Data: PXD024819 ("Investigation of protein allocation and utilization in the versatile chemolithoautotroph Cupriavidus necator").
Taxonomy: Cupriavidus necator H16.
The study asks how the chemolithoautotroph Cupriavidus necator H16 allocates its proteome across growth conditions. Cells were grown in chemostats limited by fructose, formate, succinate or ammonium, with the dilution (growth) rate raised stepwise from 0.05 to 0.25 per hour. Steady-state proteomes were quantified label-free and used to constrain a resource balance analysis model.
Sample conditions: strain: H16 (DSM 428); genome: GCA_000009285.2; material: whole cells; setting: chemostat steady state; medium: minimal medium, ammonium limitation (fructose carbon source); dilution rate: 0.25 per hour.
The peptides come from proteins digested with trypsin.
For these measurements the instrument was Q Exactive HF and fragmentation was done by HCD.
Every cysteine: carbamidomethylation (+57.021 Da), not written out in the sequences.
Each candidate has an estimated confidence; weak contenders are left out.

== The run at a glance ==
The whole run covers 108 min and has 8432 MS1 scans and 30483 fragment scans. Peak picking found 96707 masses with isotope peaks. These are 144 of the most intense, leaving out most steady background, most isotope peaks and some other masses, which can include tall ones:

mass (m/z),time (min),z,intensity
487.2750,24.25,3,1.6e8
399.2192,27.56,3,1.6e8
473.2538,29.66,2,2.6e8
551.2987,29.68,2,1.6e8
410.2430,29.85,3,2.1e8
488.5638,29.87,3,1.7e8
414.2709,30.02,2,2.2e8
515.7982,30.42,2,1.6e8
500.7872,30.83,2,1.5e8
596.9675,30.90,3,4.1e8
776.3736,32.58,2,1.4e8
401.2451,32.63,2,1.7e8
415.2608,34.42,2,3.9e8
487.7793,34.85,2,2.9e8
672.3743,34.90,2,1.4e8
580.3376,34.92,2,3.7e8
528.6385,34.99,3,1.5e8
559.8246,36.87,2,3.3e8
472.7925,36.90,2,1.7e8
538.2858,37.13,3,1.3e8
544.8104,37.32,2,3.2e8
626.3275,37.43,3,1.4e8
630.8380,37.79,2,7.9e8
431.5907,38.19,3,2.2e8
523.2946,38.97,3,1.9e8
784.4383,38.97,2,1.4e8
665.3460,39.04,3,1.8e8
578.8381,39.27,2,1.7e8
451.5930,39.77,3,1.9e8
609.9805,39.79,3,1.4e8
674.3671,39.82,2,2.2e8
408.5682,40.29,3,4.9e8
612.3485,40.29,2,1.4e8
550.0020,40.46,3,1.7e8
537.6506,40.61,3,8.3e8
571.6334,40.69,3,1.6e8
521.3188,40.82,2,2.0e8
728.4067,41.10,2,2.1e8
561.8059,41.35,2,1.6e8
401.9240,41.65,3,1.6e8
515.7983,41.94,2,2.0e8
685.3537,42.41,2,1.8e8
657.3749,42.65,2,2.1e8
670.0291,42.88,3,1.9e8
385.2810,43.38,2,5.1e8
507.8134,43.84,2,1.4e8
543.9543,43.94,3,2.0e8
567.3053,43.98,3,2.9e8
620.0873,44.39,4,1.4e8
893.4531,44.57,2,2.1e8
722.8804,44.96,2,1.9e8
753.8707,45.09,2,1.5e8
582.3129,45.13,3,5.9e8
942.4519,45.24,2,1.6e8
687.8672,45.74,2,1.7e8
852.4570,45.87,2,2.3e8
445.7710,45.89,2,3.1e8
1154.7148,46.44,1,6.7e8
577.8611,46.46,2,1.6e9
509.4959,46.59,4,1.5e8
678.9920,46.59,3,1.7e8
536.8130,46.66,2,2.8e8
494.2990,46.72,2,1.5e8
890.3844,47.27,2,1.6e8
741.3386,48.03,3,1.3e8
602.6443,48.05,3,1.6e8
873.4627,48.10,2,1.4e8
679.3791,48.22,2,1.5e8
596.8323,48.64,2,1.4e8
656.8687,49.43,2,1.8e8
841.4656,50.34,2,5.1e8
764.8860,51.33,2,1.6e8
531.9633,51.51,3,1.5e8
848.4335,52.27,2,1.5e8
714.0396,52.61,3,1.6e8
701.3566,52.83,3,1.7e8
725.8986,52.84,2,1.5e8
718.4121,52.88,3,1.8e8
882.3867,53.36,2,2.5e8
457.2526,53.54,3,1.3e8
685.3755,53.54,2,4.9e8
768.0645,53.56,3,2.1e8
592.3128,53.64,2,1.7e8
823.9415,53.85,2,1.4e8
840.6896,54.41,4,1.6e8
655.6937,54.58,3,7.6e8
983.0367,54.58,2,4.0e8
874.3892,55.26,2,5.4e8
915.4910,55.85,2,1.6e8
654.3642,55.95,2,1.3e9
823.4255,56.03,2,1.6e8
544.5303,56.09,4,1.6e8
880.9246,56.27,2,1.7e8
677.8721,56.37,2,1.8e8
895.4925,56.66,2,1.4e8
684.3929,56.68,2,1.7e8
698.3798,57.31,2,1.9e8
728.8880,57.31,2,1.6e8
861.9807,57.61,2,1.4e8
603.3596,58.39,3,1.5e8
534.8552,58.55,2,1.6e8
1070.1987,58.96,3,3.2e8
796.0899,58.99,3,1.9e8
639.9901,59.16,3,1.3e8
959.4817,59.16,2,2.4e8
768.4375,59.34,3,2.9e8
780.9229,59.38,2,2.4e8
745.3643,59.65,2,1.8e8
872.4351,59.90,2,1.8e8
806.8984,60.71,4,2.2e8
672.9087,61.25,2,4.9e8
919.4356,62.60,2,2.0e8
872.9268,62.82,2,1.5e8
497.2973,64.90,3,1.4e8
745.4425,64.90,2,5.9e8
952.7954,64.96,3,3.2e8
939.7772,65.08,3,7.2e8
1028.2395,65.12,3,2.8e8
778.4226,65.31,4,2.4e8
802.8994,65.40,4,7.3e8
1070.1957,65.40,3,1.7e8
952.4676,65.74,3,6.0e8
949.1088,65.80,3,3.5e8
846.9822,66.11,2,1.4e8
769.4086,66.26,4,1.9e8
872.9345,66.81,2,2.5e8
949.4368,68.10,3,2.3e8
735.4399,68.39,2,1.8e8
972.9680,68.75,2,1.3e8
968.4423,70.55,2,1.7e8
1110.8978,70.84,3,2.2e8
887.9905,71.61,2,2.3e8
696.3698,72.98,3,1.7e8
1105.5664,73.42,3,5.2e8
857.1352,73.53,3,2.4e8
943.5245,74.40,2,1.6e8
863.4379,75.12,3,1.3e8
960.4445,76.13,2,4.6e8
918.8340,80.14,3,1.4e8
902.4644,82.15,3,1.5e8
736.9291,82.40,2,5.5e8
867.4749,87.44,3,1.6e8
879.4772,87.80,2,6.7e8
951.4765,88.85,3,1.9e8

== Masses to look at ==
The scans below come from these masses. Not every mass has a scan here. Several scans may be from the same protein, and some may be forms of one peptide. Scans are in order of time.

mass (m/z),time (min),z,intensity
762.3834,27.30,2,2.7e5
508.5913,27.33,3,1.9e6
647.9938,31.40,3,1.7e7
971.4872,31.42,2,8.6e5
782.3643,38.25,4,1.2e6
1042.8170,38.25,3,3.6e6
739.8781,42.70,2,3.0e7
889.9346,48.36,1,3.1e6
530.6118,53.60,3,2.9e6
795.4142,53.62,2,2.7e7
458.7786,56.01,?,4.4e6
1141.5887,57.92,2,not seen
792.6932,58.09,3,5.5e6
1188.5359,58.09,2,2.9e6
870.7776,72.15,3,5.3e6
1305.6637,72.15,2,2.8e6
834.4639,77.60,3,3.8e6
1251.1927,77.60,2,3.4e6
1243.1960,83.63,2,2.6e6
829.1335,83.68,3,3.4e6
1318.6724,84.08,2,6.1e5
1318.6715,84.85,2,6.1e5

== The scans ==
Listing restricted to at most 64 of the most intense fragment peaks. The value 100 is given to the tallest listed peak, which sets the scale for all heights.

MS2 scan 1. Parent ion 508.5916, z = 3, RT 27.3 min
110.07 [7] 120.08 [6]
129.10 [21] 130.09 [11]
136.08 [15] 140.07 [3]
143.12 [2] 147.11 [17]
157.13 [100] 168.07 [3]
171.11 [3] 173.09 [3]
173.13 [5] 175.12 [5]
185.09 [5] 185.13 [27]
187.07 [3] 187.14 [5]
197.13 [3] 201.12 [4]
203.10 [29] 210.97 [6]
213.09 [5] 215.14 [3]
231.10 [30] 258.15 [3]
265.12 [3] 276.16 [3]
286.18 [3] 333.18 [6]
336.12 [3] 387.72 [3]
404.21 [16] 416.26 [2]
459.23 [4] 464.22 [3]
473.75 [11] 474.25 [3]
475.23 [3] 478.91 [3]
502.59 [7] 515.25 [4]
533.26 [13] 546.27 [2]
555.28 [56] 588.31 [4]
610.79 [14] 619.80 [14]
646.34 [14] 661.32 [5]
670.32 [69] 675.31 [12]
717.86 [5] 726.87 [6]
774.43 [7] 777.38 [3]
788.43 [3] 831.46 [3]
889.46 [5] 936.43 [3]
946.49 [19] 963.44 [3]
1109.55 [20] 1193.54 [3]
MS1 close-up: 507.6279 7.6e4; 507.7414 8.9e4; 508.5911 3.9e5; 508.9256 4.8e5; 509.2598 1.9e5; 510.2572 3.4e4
Best match: ALTEYGDKLEAGEK (prob. 0.99)
Peak annotations:
- y1-H2O, 129.10
- y1-NH3, 130.09
- immonium Y, 136.08
- y1, 147.11
- a2, 157.13
- b2, 185.13
- internal GE, 187.07
- internal LT-CO, 187.14
- internal LT-H2O, 197.13
- internal TE-CO, 203.10
- internal TE-H2O, 213.09
- internal LT, 215.14
- internal TE, 231.10
- y2-H2O, 258.15
- y2, 276.16
- b3, 286.18
- y3, 333.18
- internal YGD, 336.12
- y7 2+, 387.72
- y4, 404.21
- internal YGDK, 464.22
- y9 2+, 473.75
- precursor-H2O 3+, 502.59
- y5-H2O, 515.25
- y5, 533.26
- y10-H2O 2+, 546.27
- y10 2+, 555.28
- y11-H2O 2+, 610.79
- y11 2+, 619.80
- y6, 646.34
- y12-H2O 2+, 661.32
- y12 2+, 670.32
- y13-H2O 2+, 717.86
- y13 2+, 726.87
- y7, 774.43
- y8, 889.46
- y9, 946.49
- y10, 1109.55

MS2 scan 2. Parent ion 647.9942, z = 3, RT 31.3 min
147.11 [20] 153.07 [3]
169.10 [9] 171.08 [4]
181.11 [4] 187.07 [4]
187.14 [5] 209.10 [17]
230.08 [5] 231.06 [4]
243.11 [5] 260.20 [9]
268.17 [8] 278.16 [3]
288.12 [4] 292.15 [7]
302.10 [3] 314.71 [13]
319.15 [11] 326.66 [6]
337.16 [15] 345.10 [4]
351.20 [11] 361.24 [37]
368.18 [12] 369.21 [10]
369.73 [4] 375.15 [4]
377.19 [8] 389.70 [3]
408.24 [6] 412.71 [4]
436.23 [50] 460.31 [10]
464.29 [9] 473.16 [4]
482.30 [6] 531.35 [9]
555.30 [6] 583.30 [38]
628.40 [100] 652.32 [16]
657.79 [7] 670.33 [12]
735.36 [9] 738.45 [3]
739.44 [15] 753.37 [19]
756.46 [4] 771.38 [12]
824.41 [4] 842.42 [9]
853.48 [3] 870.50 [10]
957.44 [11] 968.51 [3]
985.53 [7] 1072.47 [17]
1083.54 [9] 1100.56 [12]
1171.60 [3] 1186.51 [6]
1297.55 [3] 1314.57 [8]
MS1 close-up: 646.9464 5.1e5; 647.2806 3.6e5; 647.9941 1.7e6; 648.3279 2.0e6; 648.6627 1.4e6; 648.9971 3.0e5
Best match: HAQVFSTADDNQPAVTIK (prob. 0.99)
Peak annotations:
- y1, 147.11
- internal PA, 169.10
- a2, 181.11
- internal AD, 187.07
- b2, 209.10
- internal DN, 230.08
- internal DD, 231.06
- internal NQ, 243.11
- y2, 260.20
- internal PAV, 268.17
- internal TAD, 288.12
- b5 2+, 292.15
- internal ADD, 302.10
- y6 2+, 314.71
- b3-H2O, 319.15
- b6-H2O 2+, 326.66
- b3, 337.16
- internal DDN, 345.10
- y3, 361.24
- internal PAVT, 369.21
- y7-H2O 2+, 369.73
- internal STAD, 375.15
- b7-H2O 2+, 377.19
- a4, 408.24
- b8-H2O 2+, 412.71
- b4, 436.23
- y4, 460.31
- internal DDNQ, 473.16
- internal PAVTI, 482.30
- y5, 531.35
- a5, 555.30
- b5, 583.30
- y6, 628.40
- b6-H2O, 652.32
- b12 2+, 657.79
- b6, 670.33
- y7-H2O, 738.45
- y7-NH3, 739.44
- b7-H2O, 753.37
- y7, 756.46
- b7, 771.38
- b8-H2O, 824.41
- b8, 842.42
- y8-NH3, 853.48
- y8, 870.50
- b9, 957.44
- y9-NH3, 968.51
- y9, 985.53
- b10, 1072.47
- y10-NH3, 1083.54
- y10, 1100.56
- y11, 1171.60
- b11, 1186.51
- b12-NH3, 1297.55
- b12, 1314.57

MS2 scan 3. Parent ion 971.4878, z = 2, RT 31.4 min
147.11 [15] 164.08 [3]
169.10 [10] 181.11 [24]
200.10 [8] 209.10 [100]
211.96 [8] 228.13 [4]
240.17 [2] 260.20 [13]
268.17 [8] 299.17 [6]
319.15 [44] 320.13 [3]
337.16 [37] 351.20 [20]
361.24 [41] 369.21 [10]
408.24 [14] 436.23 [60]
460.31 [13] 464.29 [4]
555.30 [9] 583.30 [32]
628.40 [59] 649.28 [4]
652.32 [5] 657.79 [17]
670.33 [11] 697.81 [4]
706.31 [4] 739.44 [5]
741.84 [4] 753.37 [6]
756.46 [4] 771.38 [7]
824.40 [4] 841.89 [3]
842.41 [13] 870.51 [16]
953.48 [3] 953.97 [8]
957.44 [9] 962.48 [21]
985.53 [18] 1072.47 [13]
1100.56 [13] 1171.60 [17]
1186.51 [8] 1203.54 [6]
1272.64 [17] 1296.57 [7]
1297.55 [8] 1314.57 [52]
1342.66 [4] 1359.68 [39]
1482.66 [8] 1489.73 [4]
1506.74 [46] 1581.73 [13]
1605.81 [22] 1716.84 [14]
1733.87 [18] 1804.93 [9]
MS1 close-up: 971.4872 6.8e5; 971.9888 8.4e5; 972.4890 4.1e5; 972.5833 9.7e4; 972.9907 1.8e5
Same neutral mass as scan 2, at another charge and at about the same time. The peaks in common include scan 2's y3, y4, y6, y7, y8, y9, y10 and y11.
Best match: HAQVFSTADDNQPAVTIK (prob. 0.99)
Peak annotations:
- y1, 147.11
- internal PA, 169.10
- a2, 181.11
- internal AQ, 200.10
- b2, 209.10
- internal QV, 228.13
- y2, 260.20
- internal PAV, 268.17
- internal AQV, 299.17
- b3-H2O, 319.15
- b3-NH3, 320.13
- b3, 337.16
- y3, 361.24
- internal PAVT, 369.21
- a4, 408.24
- b4, 436.23
- y4, 460.31
- a5, 555.30
- b5, 583.30
- y6, 628.40
- b12-NH3 2+, 649.28
- b6-H2O, 652.32
- b12 2+, 657.79
- b6, 670.33
- b13 2+, 706.31
- y7-NH3, 739.44
- b14 2+, 741.84
- b7-H2O, 753.37
- y7, 756.46
- b7, 771.38
- b16 2+, 841.89
- b8, 842.41
- y8, 870.51
- b9, 957.44
- precursor-H2O 2+, 962.48
- y9, 985.53
- b10, 1072.47
- y10, 1100.56
- y11, 1171.60
- b11, 1186.51
- y12, 1272.64
- b12-H2O, 1296.57
- b12-NH3, 1297.55
- b12, 1314.57
- y13, 1359.68
- b14, 1482.66
- y14-NH3, 1489.73
- y14, 1506.74
- b15, 1581.73
- y15, 1605.81
- y16-NH3, 1716.84
- y16, 1733.87

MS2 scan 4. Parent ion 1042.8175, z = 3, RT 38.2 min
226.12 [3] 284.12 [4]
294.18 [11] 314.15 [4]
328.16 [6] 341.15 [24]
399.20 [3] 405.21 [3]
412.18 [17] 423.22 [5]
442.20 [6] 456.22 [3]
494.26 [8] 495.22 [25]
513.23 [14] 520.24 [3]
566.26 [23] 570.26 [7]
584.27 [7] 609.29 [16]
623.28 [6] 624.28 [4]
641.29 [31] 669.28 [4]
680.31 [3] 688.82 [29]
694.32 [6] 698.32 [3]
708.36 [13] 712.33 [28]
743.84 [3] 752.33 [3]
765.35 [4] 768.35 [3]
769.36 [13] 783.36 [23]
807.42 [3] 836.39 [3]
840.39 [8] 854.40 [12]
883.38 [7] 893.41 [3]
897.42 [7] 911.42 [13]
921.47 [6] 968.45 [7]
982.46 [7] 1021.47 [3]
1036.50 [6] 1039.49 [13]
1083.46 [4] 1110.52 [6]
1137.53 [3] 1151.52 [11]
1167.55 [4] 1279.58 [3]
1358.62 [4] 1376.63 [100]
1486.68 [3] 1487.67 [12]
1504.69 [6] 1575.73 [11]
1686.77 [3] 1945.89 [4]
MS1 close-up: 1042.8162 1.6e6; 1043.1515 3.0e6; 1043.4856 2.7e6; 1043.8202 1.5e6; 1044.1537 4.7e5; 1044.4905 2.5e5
Best match: (+26.02)-AGEGATAGAAAGAGAAGGQQAQPQDDNVVDAEFK (prob. 0.85); alternatively anything else (prob. 0.15)
Peak annotations:
- internal QP, 226.12
- b3, 284.12
- y2, 294.18
- internal GQQ, 314.15
- internal QQA, 328.16
- b4, 341.15
- y3-H2O, 405.21
- b5, 412.18
- y3, 423.22
- internal QQAQ, 456.22
- y4, 494.26
- b6-H2O, 495.22
- b6, 513.23
- b7-H2O, 566.26
- b7, 584.27
- y5, 609.29
- b8-H2O, 623.28
- b8, 641.29
- internal PQDDNV, 669.28
- y12-NH3 2+, 680.31
- y12 2+, 688.82
- b9-H2O, 694.32
- y6, 708.36
- b9, 712.33
- y13-H2O 2+, 743.84
- b10-H2O, 765.35
- b10, 783.36
- y7, 807.42
- b11-H2O, 836.39
- b11, 854.40
- b12-H2O, 893.41
- b12, 911.42
- y8, 921.47
- b13, 982.46
- b14-H2O, 1021.47
- y9, 1036.50
- b14, 1039.49
- b15, 1110.52
- y10, 1151.52
- y11, 1279.58
- y12-H2O, 1358.62
- y12, 1376.63
- y32 2+, 1486.68
- y13-NH3, 1487.67
- y13, 1504.69
- y14, 1575.73
- y15-NH3, 1686.77
- y18, 1945.89

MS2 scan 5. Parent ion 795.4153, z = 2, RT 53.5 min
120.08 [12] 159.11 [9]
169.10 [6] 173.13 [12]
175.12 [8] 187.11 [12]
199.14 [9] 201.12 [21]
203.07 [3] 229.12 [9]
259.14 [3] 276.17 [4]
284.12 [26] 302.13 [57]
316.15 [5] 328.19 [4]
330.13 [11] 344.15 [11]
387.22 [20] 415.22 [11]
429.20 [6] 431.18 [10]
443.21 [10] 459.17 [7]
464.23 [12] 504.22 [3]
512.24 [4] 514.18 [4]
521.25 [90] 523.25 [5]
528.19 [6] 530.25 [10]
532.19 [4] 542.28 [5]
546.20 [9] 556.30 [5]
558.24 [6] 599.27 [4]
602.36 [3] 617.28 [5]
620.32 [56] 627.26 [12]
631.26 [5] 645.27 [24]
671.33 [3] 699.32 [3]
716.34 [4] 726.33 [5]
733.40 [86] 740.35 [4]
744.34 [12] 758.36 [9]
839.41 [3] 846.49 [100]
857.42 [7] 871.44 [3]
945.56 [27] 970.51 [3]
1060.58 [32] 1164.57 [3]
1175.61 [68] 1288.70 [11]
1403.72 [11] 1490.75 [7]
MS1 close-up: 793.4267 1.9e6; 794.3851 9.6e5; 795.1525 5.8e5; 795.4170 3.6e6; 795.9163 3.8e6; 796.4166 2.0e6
Best match: VSDIDDVILVGGMTR (prob. 0.99)
Peak annotations:
- a2, 159.11
- b2-H2O, 169.10
- y1, 175.12
- b2, 187.11
- internal DI-CO, 201.12
- internal SD, 203.07
- internal DI, 229.12
- y2-NH3, 259.14
- y2, 276.17
- b3-H2O, 284.12
- b3, 302.13
- internal SDI, 316.15
- internal DVI, 328.19
- internal DDV, 330.13
- internal DID, 344.15
- a4, 387.22
- b4, 415.22
- internal SDID, 431.18
- internal IDDV, 443.21
- internal DIDD, 459.17
- y4, 464.23
- y5-NH3, 504.22
- b5-H2O, 512.24
- y5, 521.25
- b5, 530.25
- a6, 617.28
- y6, 620.32
- b6-H2O, 627.26
- b6, 645.27
- a7, 716.34
- b7-H2O, 726.33
- y7, 733.40
- b7, 744.34
- b8-H2O, 839.41
- y8, 846.49
- b8, 857.42
- y9, 945.56
- b9, 970.51
- y10, 1060.58
- y11, 1175.61
- y12, 1288.70
- y13, 1403.72
- y14, 1490.75

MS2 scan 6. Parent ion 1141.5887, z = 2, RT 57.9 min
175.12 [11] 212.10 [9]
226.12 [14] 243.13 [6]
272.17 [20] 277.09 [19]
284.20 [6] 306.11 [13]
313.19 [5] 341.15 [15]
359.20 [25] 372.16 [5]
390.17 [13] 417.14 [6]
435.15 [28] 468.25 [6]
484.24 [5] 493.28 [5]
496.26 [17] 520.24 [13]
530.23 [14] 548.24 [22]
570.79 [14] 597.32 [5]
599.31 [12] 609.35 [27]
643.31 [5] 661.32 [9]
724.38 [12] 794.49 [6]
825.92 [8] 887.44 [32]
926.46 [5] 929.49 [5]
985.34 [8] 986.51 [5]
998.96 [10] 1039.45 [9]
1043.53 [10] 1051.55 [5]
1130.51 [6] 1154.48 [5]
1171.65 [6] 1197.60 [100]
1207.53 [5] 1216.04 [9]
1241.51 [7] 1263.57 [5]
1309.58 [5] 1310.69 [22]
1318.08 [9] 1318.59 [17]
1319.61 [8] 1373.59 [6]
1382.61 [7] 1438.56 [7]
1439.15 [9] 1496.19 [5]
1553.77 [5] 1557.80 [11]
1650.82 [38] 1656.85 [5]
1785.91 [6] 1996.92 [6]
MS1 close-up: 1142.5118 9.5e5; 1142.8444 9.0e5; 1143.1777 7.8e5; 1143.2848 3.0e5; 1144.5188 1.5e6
Best match: GTPQIEVSFDIDAN(+0.98)GILHVGAK (prob. 0.40); alternatively anything else (prob. 0.60)
Peak annotations:
- y8, 794.49
- y15, 1557.80
- y16, 1656.85
- y17, 1785.91

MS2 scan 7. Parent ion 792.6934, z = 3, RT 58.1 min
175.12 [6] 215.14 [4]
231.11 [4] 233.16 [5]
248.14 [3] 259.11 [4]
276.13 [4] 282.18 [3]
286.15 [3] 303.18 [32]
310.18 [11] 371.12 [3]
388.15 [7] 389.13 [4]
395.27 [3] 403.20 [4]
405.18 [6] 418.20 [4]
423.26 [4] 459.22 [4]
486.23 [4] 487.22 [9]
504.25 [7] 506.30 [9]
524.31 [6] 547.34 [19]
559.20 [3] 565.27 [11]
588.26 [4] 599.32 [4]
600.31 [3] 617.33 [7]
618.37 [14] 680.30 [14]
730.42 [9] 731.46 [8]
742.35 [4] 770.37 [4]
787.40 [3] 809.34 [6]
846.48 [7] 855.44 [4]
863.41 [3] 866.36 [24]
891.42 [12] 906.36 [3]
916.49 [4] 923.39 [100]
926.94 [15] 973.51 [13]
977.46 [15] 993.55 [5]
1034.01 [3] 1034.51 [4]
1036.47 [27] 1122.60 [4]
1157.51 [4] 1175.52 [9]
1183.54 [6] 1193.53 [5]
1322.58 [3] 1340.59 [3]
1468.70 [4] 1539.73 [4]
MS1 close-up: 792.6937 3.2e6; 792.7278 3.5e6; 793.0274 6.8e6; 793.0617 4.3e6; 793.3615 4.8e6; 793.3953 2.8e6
Best match: QFEVLSTN(+0.98)GDTFLGGEDFDQR (prob. 0.95)
Peak annotations:
- y1, 175.12
- a2, 248.14
- b2-NH3, 259.11
- b2, 276.13
- y2-NH3, 286.15
- y2, 303.18
- b3-NH3, 388.15
- internal TN(+0.98)GD, 389.13
- b3, 405.18
- y3, 418.20
- b4-H2O, 486.23
- b4-NH3, 487.22
- b4, 504.25
- y4, 565.27
- b5-H2O, 599.32
- b5-NH3, 600.31
- b5, 617.33
- y5, 680.30
- b7-H2O, 787.40
- y6, 809.34
- y7, 866.36
- y8-NH3, 906.36
- y8, 923.39
- b9, 977.46
- y9, 1036.47
- b11-H2O, 1175.52
- y10, 1183.54
- b11, 1193.53
- b12-H2O, 1322.58
- b12, 1340.59

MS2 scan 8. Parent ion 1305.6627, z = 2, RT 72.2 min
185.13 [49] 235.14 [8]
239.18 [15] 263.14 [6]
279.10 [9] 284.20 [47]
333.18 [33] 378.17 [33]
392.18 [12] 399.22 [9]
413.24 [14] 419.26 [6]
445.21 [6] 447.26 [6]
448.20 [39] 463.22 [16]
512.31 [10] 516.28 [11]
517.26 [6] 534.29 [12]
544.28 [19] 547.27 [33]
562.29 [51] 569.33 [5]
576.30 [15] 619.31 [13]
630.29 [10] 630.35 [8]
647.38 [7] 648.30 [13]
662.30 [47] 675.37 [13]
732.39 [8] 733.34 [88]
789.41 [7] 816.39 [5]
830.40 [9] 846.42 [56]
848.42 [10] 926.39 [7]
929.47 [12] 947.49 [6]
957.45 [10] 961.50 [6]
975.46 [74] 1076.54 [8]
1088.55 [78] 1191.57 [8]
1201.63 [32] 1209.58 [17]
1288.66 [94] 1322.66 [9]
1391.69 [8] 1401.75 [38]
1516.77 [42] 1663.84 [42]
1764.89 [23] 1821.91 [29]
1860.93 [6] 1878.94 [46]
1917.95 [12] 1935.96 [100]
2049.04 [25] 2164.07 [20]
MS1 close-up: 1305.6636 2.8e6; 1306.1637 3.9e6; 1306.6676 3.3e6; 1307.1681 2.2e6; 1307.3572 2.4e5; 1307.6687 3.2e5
Best match: IAVYDLGGGTFDISIIEIADVDGEK (prob. 0.99)
Peak annotations:
- b2, 185.13
- internal VY-CO, 235.14
- internal VY, 263.14
- internal YD, 279.10
- b3, 284.20
- y3, 333.18
- internal VYD, 378.17
- internal YDL, 392.18
- internal IADV, 399.22
- a4, 419.26
- b4, 447.26
- y4, 448.20
- internal FDIS, 463.22
- a5, 534.29
- b5-H2O, 544.28
- y5, 547.27
- b5, 562.29
- a6, 647.38
- y6, 662.30
- b6, 675.37
- b7, 732.39
- y7, 733.34
- b8, 789.41
- b10-H2O, 929.47
- b10, 947.49
- y9-H2O, 957.45
- y9, 975.46
- b11-H2O, 1076.54
- y10, 1088.55
- b12-H2O, 1191.57
- y11, 1201.63
- b12, 1209.58
- y12, 1288.66
- b13, 1322.66
- b14-H2O, 1391.69
- y13, 1401.75
- y14, 1516.77
- y15, 1663.84
- b17, 1764.89
- y17, 1821.91
- y18-H2O, 1860.93
- y18, 1878.94
- y19-H2O, 1917.95
- y19, 1935.96
- y20, 2049.04
- y21, 2164.07

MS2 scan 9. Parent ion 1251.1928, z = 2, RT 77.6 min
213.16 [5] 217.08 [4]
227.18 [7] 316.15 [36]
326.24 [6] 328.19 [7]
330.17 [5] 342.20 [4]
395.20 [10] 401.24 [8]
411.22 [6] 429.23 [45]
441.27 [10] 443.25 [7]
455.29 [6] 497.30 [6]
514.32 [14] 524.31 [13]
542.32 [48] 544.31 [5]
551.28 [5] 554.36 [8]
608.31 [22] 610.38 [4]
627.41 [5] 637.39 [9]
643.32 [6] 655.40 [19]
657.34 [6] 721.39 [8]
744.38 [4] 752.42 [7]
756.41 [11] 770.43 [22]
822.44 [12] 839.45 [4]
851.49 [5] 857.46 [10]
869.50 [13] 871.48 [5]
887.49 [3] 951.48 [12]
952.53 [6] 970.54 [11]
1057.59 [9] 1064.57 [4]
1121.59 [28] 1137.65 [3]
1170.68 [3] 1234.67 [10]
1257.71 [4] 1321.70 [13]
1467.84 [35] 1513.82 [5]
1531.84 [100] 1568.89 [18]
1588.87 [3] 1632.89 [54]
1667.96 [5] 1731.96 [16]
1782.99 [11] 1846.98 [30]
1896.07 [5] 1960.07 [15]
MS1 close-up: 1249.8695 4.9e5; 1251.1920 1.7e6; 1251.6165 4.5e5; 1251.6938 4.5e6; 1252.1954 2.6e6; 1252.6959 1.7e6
Best match: TDVLLLDVTPLSLGIETLGGVM(+15.99)TK (prob. 0.99)
Peak annotations:
- internal VL, 213.16
- b2, 217.08
- internal LL, 227.18
- b3, 316.15
- internal VLL, 326.24
- internal DVL, 328.19
- internal LLD, 342.20
- y3, 395.20
- a4, 401.24
- b4-H2O, 411.22
- b4, 429.23
- internal DVLL, 441.27
- internal LLLD, 455.29
- a5, 514.32
- b5-H2O, 524.31
- b5, 542.32
- y6-CH4SO, 544.31
- y5, 551.28
- y6, 608.31
- a6, 627.41
- b6-H2O, 637.39
- b6, 655.40
- y7, 721.39
- b7-H2O, 752.42
- b7, 770.43
- y8, 822.44
- b8-H2O, 851.49
- b8, 869.50
- y9-CH4SO, 887.49
- y9, 951.48
- b9-H2O, 952.53
- b9, 970.54
- y11-CH4SO, 1057.59
- y10, 1064.57
- y11, 1121.59
- y12-CH4SO, 1170.68
- y12, 1234.67
- y13-CH4SO, 1257.71
- y13, 1321.70
- y15-CH4SO, 1467.84
- y15-H2O, 1513.82
- y15, 1531.84
- y16-CH4SO, 1568.89
- y16, 1632.89
- y17-CH4SO, 1667.96
- y17, 1731.96
- y18-CH4SO, 1782.99
- y18, 1846.98
- y19-CH4SO, 1896.07
- y19, 1960.07

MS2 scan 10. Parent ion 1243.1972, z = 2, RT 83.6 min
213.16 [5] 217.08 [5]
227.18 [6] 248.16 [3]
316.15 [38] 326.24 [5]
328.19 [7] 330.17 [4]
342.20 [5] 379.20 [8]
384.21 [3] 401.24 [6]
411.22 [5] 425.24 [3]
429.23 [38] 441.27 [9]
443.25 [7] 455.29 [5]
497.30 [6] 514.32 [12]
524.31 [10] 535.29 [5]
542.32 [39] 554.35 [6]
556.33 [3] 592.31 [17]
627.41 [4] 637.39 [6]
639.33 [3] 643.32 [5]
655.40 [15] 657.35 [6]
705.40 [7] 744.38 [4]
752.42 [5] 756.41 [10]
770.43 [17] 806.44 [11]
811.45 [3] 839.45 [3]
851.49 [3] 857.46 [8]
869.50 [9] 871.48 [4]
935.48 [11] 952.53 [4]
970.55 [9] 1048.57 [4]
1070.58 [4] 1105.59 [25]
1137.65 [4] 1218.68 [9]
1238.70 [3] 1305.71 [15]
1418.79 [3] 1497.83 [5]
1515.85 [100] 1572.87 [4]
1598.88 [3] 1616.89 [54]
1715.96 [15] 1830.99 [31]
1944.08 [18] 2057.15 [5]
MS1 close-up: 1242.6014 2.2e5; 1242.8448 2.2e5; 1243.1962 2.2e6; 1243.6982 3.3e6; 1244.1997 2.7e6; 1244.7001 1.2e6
Compared with scan 9, the neutral mass is about 15.99 Da lighter. Shared peaks include that scan's b2, b3, b4, b5, b6, b7, b8 and b9. Shifted by that mass: that scan's y3 to 379.20, y5 to 535.29, y6 to 592.31, y7 to 705.40, y8 to 806.44.
Best match: TDVLLLDVTPLSLGIETLGGVMTK (prob. 0.99)
Peak annotations:
- internal VL, 213.16
- b2, 217.08
- internal LL, 227.18
- y2, 248.16
- b3, 316.15
- internal VLL, 326.24
- internal DVL, 328.19
- internal LLD, 342.20
- y3, 379.20
- a4, 401.24
- b4-H2O, 411.22
- b4, 429.23
- internal DVLL, 441.27
- internal LLLD, 455.29
- a5, 514.32
- b5-H2O, 524.31
- y5, 535.29
- b5, 542.32
- y6, 592.31
- a6, 627.41
- b6-H2O, 637.39
- b6, 655.40
- y7, 705.40
- b7-H2O, 752.42
- b7, 770.43
- y8, 806.44
- b8-H2O, 851.49
- b8, 869.50
- y9, 935.48
- b9-H2O, 952.53
- b9, 970.55
- y10, 1048.57
- y11, 1105.59
- y12, 1218.68
- y13, 1305.71
- y14, 1418.79
- y15-H2O, 1497.83
- y15, 1515.85
- y16-H2O, 1598.88
- y16, 1616.89
- y17, 1715.96
- y18, 1830.99
- y19, 1944.08
- y20, 2057.15

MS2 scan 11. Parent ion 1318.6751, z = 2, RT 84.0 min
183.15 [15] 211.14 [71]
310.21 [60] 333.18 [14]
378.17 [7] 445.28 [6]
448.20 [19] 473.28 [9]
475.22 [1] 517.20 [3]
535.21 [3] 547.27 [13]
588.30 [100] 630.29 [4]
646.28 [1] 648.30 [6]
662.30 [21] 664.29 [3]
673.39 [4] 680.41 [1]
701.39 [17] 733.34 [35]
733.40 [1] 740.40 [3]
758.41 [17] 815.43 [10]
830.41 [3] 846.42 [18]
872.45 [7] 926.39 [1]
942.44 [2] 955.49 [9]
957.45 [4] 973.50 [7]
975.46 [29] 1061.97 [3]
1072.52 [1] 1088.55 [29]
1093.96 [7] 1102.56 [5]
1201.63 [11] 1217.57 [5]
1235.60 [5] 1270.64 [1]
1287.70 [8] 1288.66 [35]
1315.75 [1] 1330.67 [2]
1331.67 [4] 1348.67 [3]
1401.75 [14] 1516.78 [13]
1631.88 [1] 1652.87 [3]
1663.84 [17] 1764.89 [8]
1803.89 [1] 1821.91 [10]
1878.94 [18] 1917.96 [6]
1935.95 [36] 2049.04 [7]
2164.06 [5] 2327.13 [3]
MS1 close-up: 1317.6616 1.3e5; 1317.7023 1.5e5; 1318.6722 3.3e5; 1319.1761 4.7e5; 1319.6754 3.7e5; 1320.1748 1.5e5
Against scan 8, this peptide measures about 26.02 Da heavier. Shared peaks include scan 8's y13, y14, y15, y17, y18, y19, y20 and y21. Moved by the same mass: that scan's b3 to 310.21, b4 to 473.28, b5 to 588.30, b6 to 701.39, b7 to 758.41.
Best match: (+26.02)-IAVYDLGGGTFDISIIEIADVDGEK (prob. 0.90)
Peak annotations:
- a2, 183.15
- b2, 211.14
- b3, 310.21
- y3, 333.18
- internal VYD, 378.17
- a4, 445.28
- y4, 448.20
- b4, 473.28
- y5, 547.27
- b5, 588.30
- y6, 662.30
- a6, 673.39
- b6, 701.39
- y7, 733.34
- b7-H2O, 740.40
- b7, 758.41
- b8, 815.43
- y8, 846.42
- b9, 872.45
- b10-H2O, 955.49
- y9-H2O, 957.45
- b10, 973.50
- y9, 975.46
- y10, 1088.55
- b11-H2O, 1102.56
- y11, 1201.63
- b12-H2O, 1217.57
- b12, 1235.60
- y12-H2O, 1270.64
- y12, 1288.66
- b13-H2O, 1330.67
- b13, 1348.67
- y13, 1401.75
- y14, 1516.78
- y15, 1663.84
- y16, 1764.89
- y17-H2O, 1803.89
- y17, 1821.91
- y18, 1878.94
- y19-H2O, 1917.96
- y19, 1935.95
- y20, 2049.04
- y21, 2164.06
- y22, 2327.13

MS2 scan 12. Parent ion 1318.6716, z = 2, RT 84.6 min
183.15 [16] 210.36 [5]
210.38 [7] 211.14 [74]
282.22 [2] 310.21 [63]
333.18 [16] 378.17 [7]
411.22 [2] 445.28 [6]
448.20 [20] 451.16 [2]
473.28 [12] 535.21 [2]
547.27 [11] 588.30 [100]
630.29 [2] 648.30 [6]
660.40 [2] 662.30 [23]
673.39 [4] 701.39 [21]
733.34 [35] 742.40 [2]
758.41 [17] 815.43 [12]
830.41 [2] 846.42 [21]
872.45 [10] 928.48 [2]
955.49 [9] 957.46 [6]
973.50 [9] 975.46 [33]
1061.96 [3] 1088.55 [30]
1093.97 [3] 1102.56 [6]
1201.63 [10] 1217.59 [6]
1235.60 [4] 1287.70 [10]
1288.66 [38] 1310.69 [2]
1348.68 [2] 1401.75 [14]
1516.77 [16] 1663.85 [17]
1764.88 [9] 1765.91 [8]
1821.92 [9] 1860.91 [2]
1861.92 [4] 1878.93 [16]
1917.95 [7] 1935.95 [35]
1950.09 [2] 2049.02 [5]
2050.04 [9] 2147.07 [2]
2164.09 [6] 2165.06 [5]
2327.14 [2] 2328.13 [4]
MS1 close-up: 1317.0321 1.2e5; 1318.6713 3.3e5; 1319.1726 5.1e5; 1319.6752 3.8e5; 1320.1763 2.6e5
The same precursor as scan 11. Shared peaks include that scan's y14, y15, y16, y17, y18, y19, y20 and y22.
Best match: (+26.02)-IAVYDLGGGTFDISIIEIADVDGEK (prob. 0.90)
Peak annotations:
- a2, 183.15
- b2, 211.14
- a3, 282.22
- b3, 310.21
- y3, 333.18
- internal VYD, 378.17
- a4, 445.28
- y4, 448.20
- b4, 473.28
- y5, 547.27
- b5, 588.30
- y6, 662.30
- a6, 673.39
- b6, 701.39
- y7, 733.34
- b7, 758.41
- b8, 815.43
- y8, 846.42
- b9, 872.45
- b10-H2O, 955.49
- y9-H2O, 957.46
- b10, 973.50
- y9, 975.46
- y10, 1088.55
- b11-H2O, 1102.56
- y11, 1201.63
- b12-H2O, 1217.59
- b12, 1235.60
- y12, 1288.66
- b13, 1348.68
- y13, 1401.75
- y14, 1516.77
- y15, 1663.85
- y16, 1764.88
- y17, 1821.92
- y18-H2O, 1860.91
- y18-NH3, 1861.92
- y18, 1878.93
- y19-H2O, 1917.95
- y19, 1935.95
- y20, 2049.02
- y20 M+1, 2050.04
- y22, 2327.14
- y22 M+1, 2328.13

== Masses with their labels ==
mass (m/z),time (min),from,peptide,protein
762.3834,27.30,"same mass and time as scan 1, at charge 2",ALTEYGDKLEAGEK,dnaK
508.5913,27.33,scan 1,ALTEYGDKLEAGEK,dnaK
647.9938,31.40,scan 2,HAQVFSTADDNQPAVTIK,dnaK
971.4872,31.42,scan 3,HAQVFSTADDNQPAVTIK,dnaK
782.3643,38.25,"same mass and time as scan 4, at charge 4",(+26.02)-AGEGATAGAAAGAGAAGGQQAQPQDDNVVDAEFK,dnaK
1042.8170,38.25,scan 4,(+26.02)-AGEGATAGAAAGAGAAGGQQAQPQDDNVVDAEFK,dnaK
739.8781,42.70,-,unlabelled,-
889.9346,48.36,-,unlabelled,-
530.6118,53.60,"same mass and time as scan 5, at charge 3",VSDIDDVILVGGMTR,dnaK
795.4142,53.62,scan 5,VSDIDDVILVGGMTR,dnaK
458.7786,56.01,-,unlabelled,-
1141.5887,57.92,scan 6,GTPQIEVSFDIDAN(+0.98)GILHVGAK (only a guess),"dnaK, if the peptide is right"
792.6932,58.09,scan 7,QFEVLSTN(+0.98)GDTFLGGEDFDQR,dnaK
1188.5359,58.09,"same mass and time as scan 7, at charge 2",QFEVLSTN(+0.98)GDTFLGGEDFDQR,dnaK
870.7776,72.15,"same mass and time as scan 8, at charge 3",IAVYDLGGGTFDISIIEIADVDGEK,dnaK
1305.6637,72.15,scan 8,IAVYDLGGGTFDISIIEIADVDGEK,dnaK
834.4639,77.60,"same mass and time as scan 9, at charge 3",TDVLLLDVTPLSLGIETLGGVM(+15.99)TK,dnaK
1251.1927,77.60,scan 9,TDVLLLDVTPLSLGIETLGGVM(+15.99)TK,dnaK
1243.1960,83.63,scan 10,TDVLLLDVTPLSLGIETLGGVMTK,dnaK
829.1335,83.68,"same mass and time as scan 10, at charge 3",TDVLLLDVTPLSLGIETLGGVMTK,dnaK
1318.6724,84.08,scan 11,(+26.02)-IAVYDLGGGTFDISIIEIADVDGEK,dnaK
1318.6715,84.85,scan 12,(+26.02)-IAVYDLGGGTFDISIIEIADVDGEK,dnaK

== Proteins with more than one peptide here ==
- Scans 1, 2, 3, 4, 5, 7, 8, 9, 10, 11 and 12: 7 peptides of Chaperone protein DnaK (dnaK, Q0K757). These scans cover residues 191-236, 332-346, 388-411, 423-440, 550-563 and 611-644 of its 650 residues. Scan 6 may belong here too.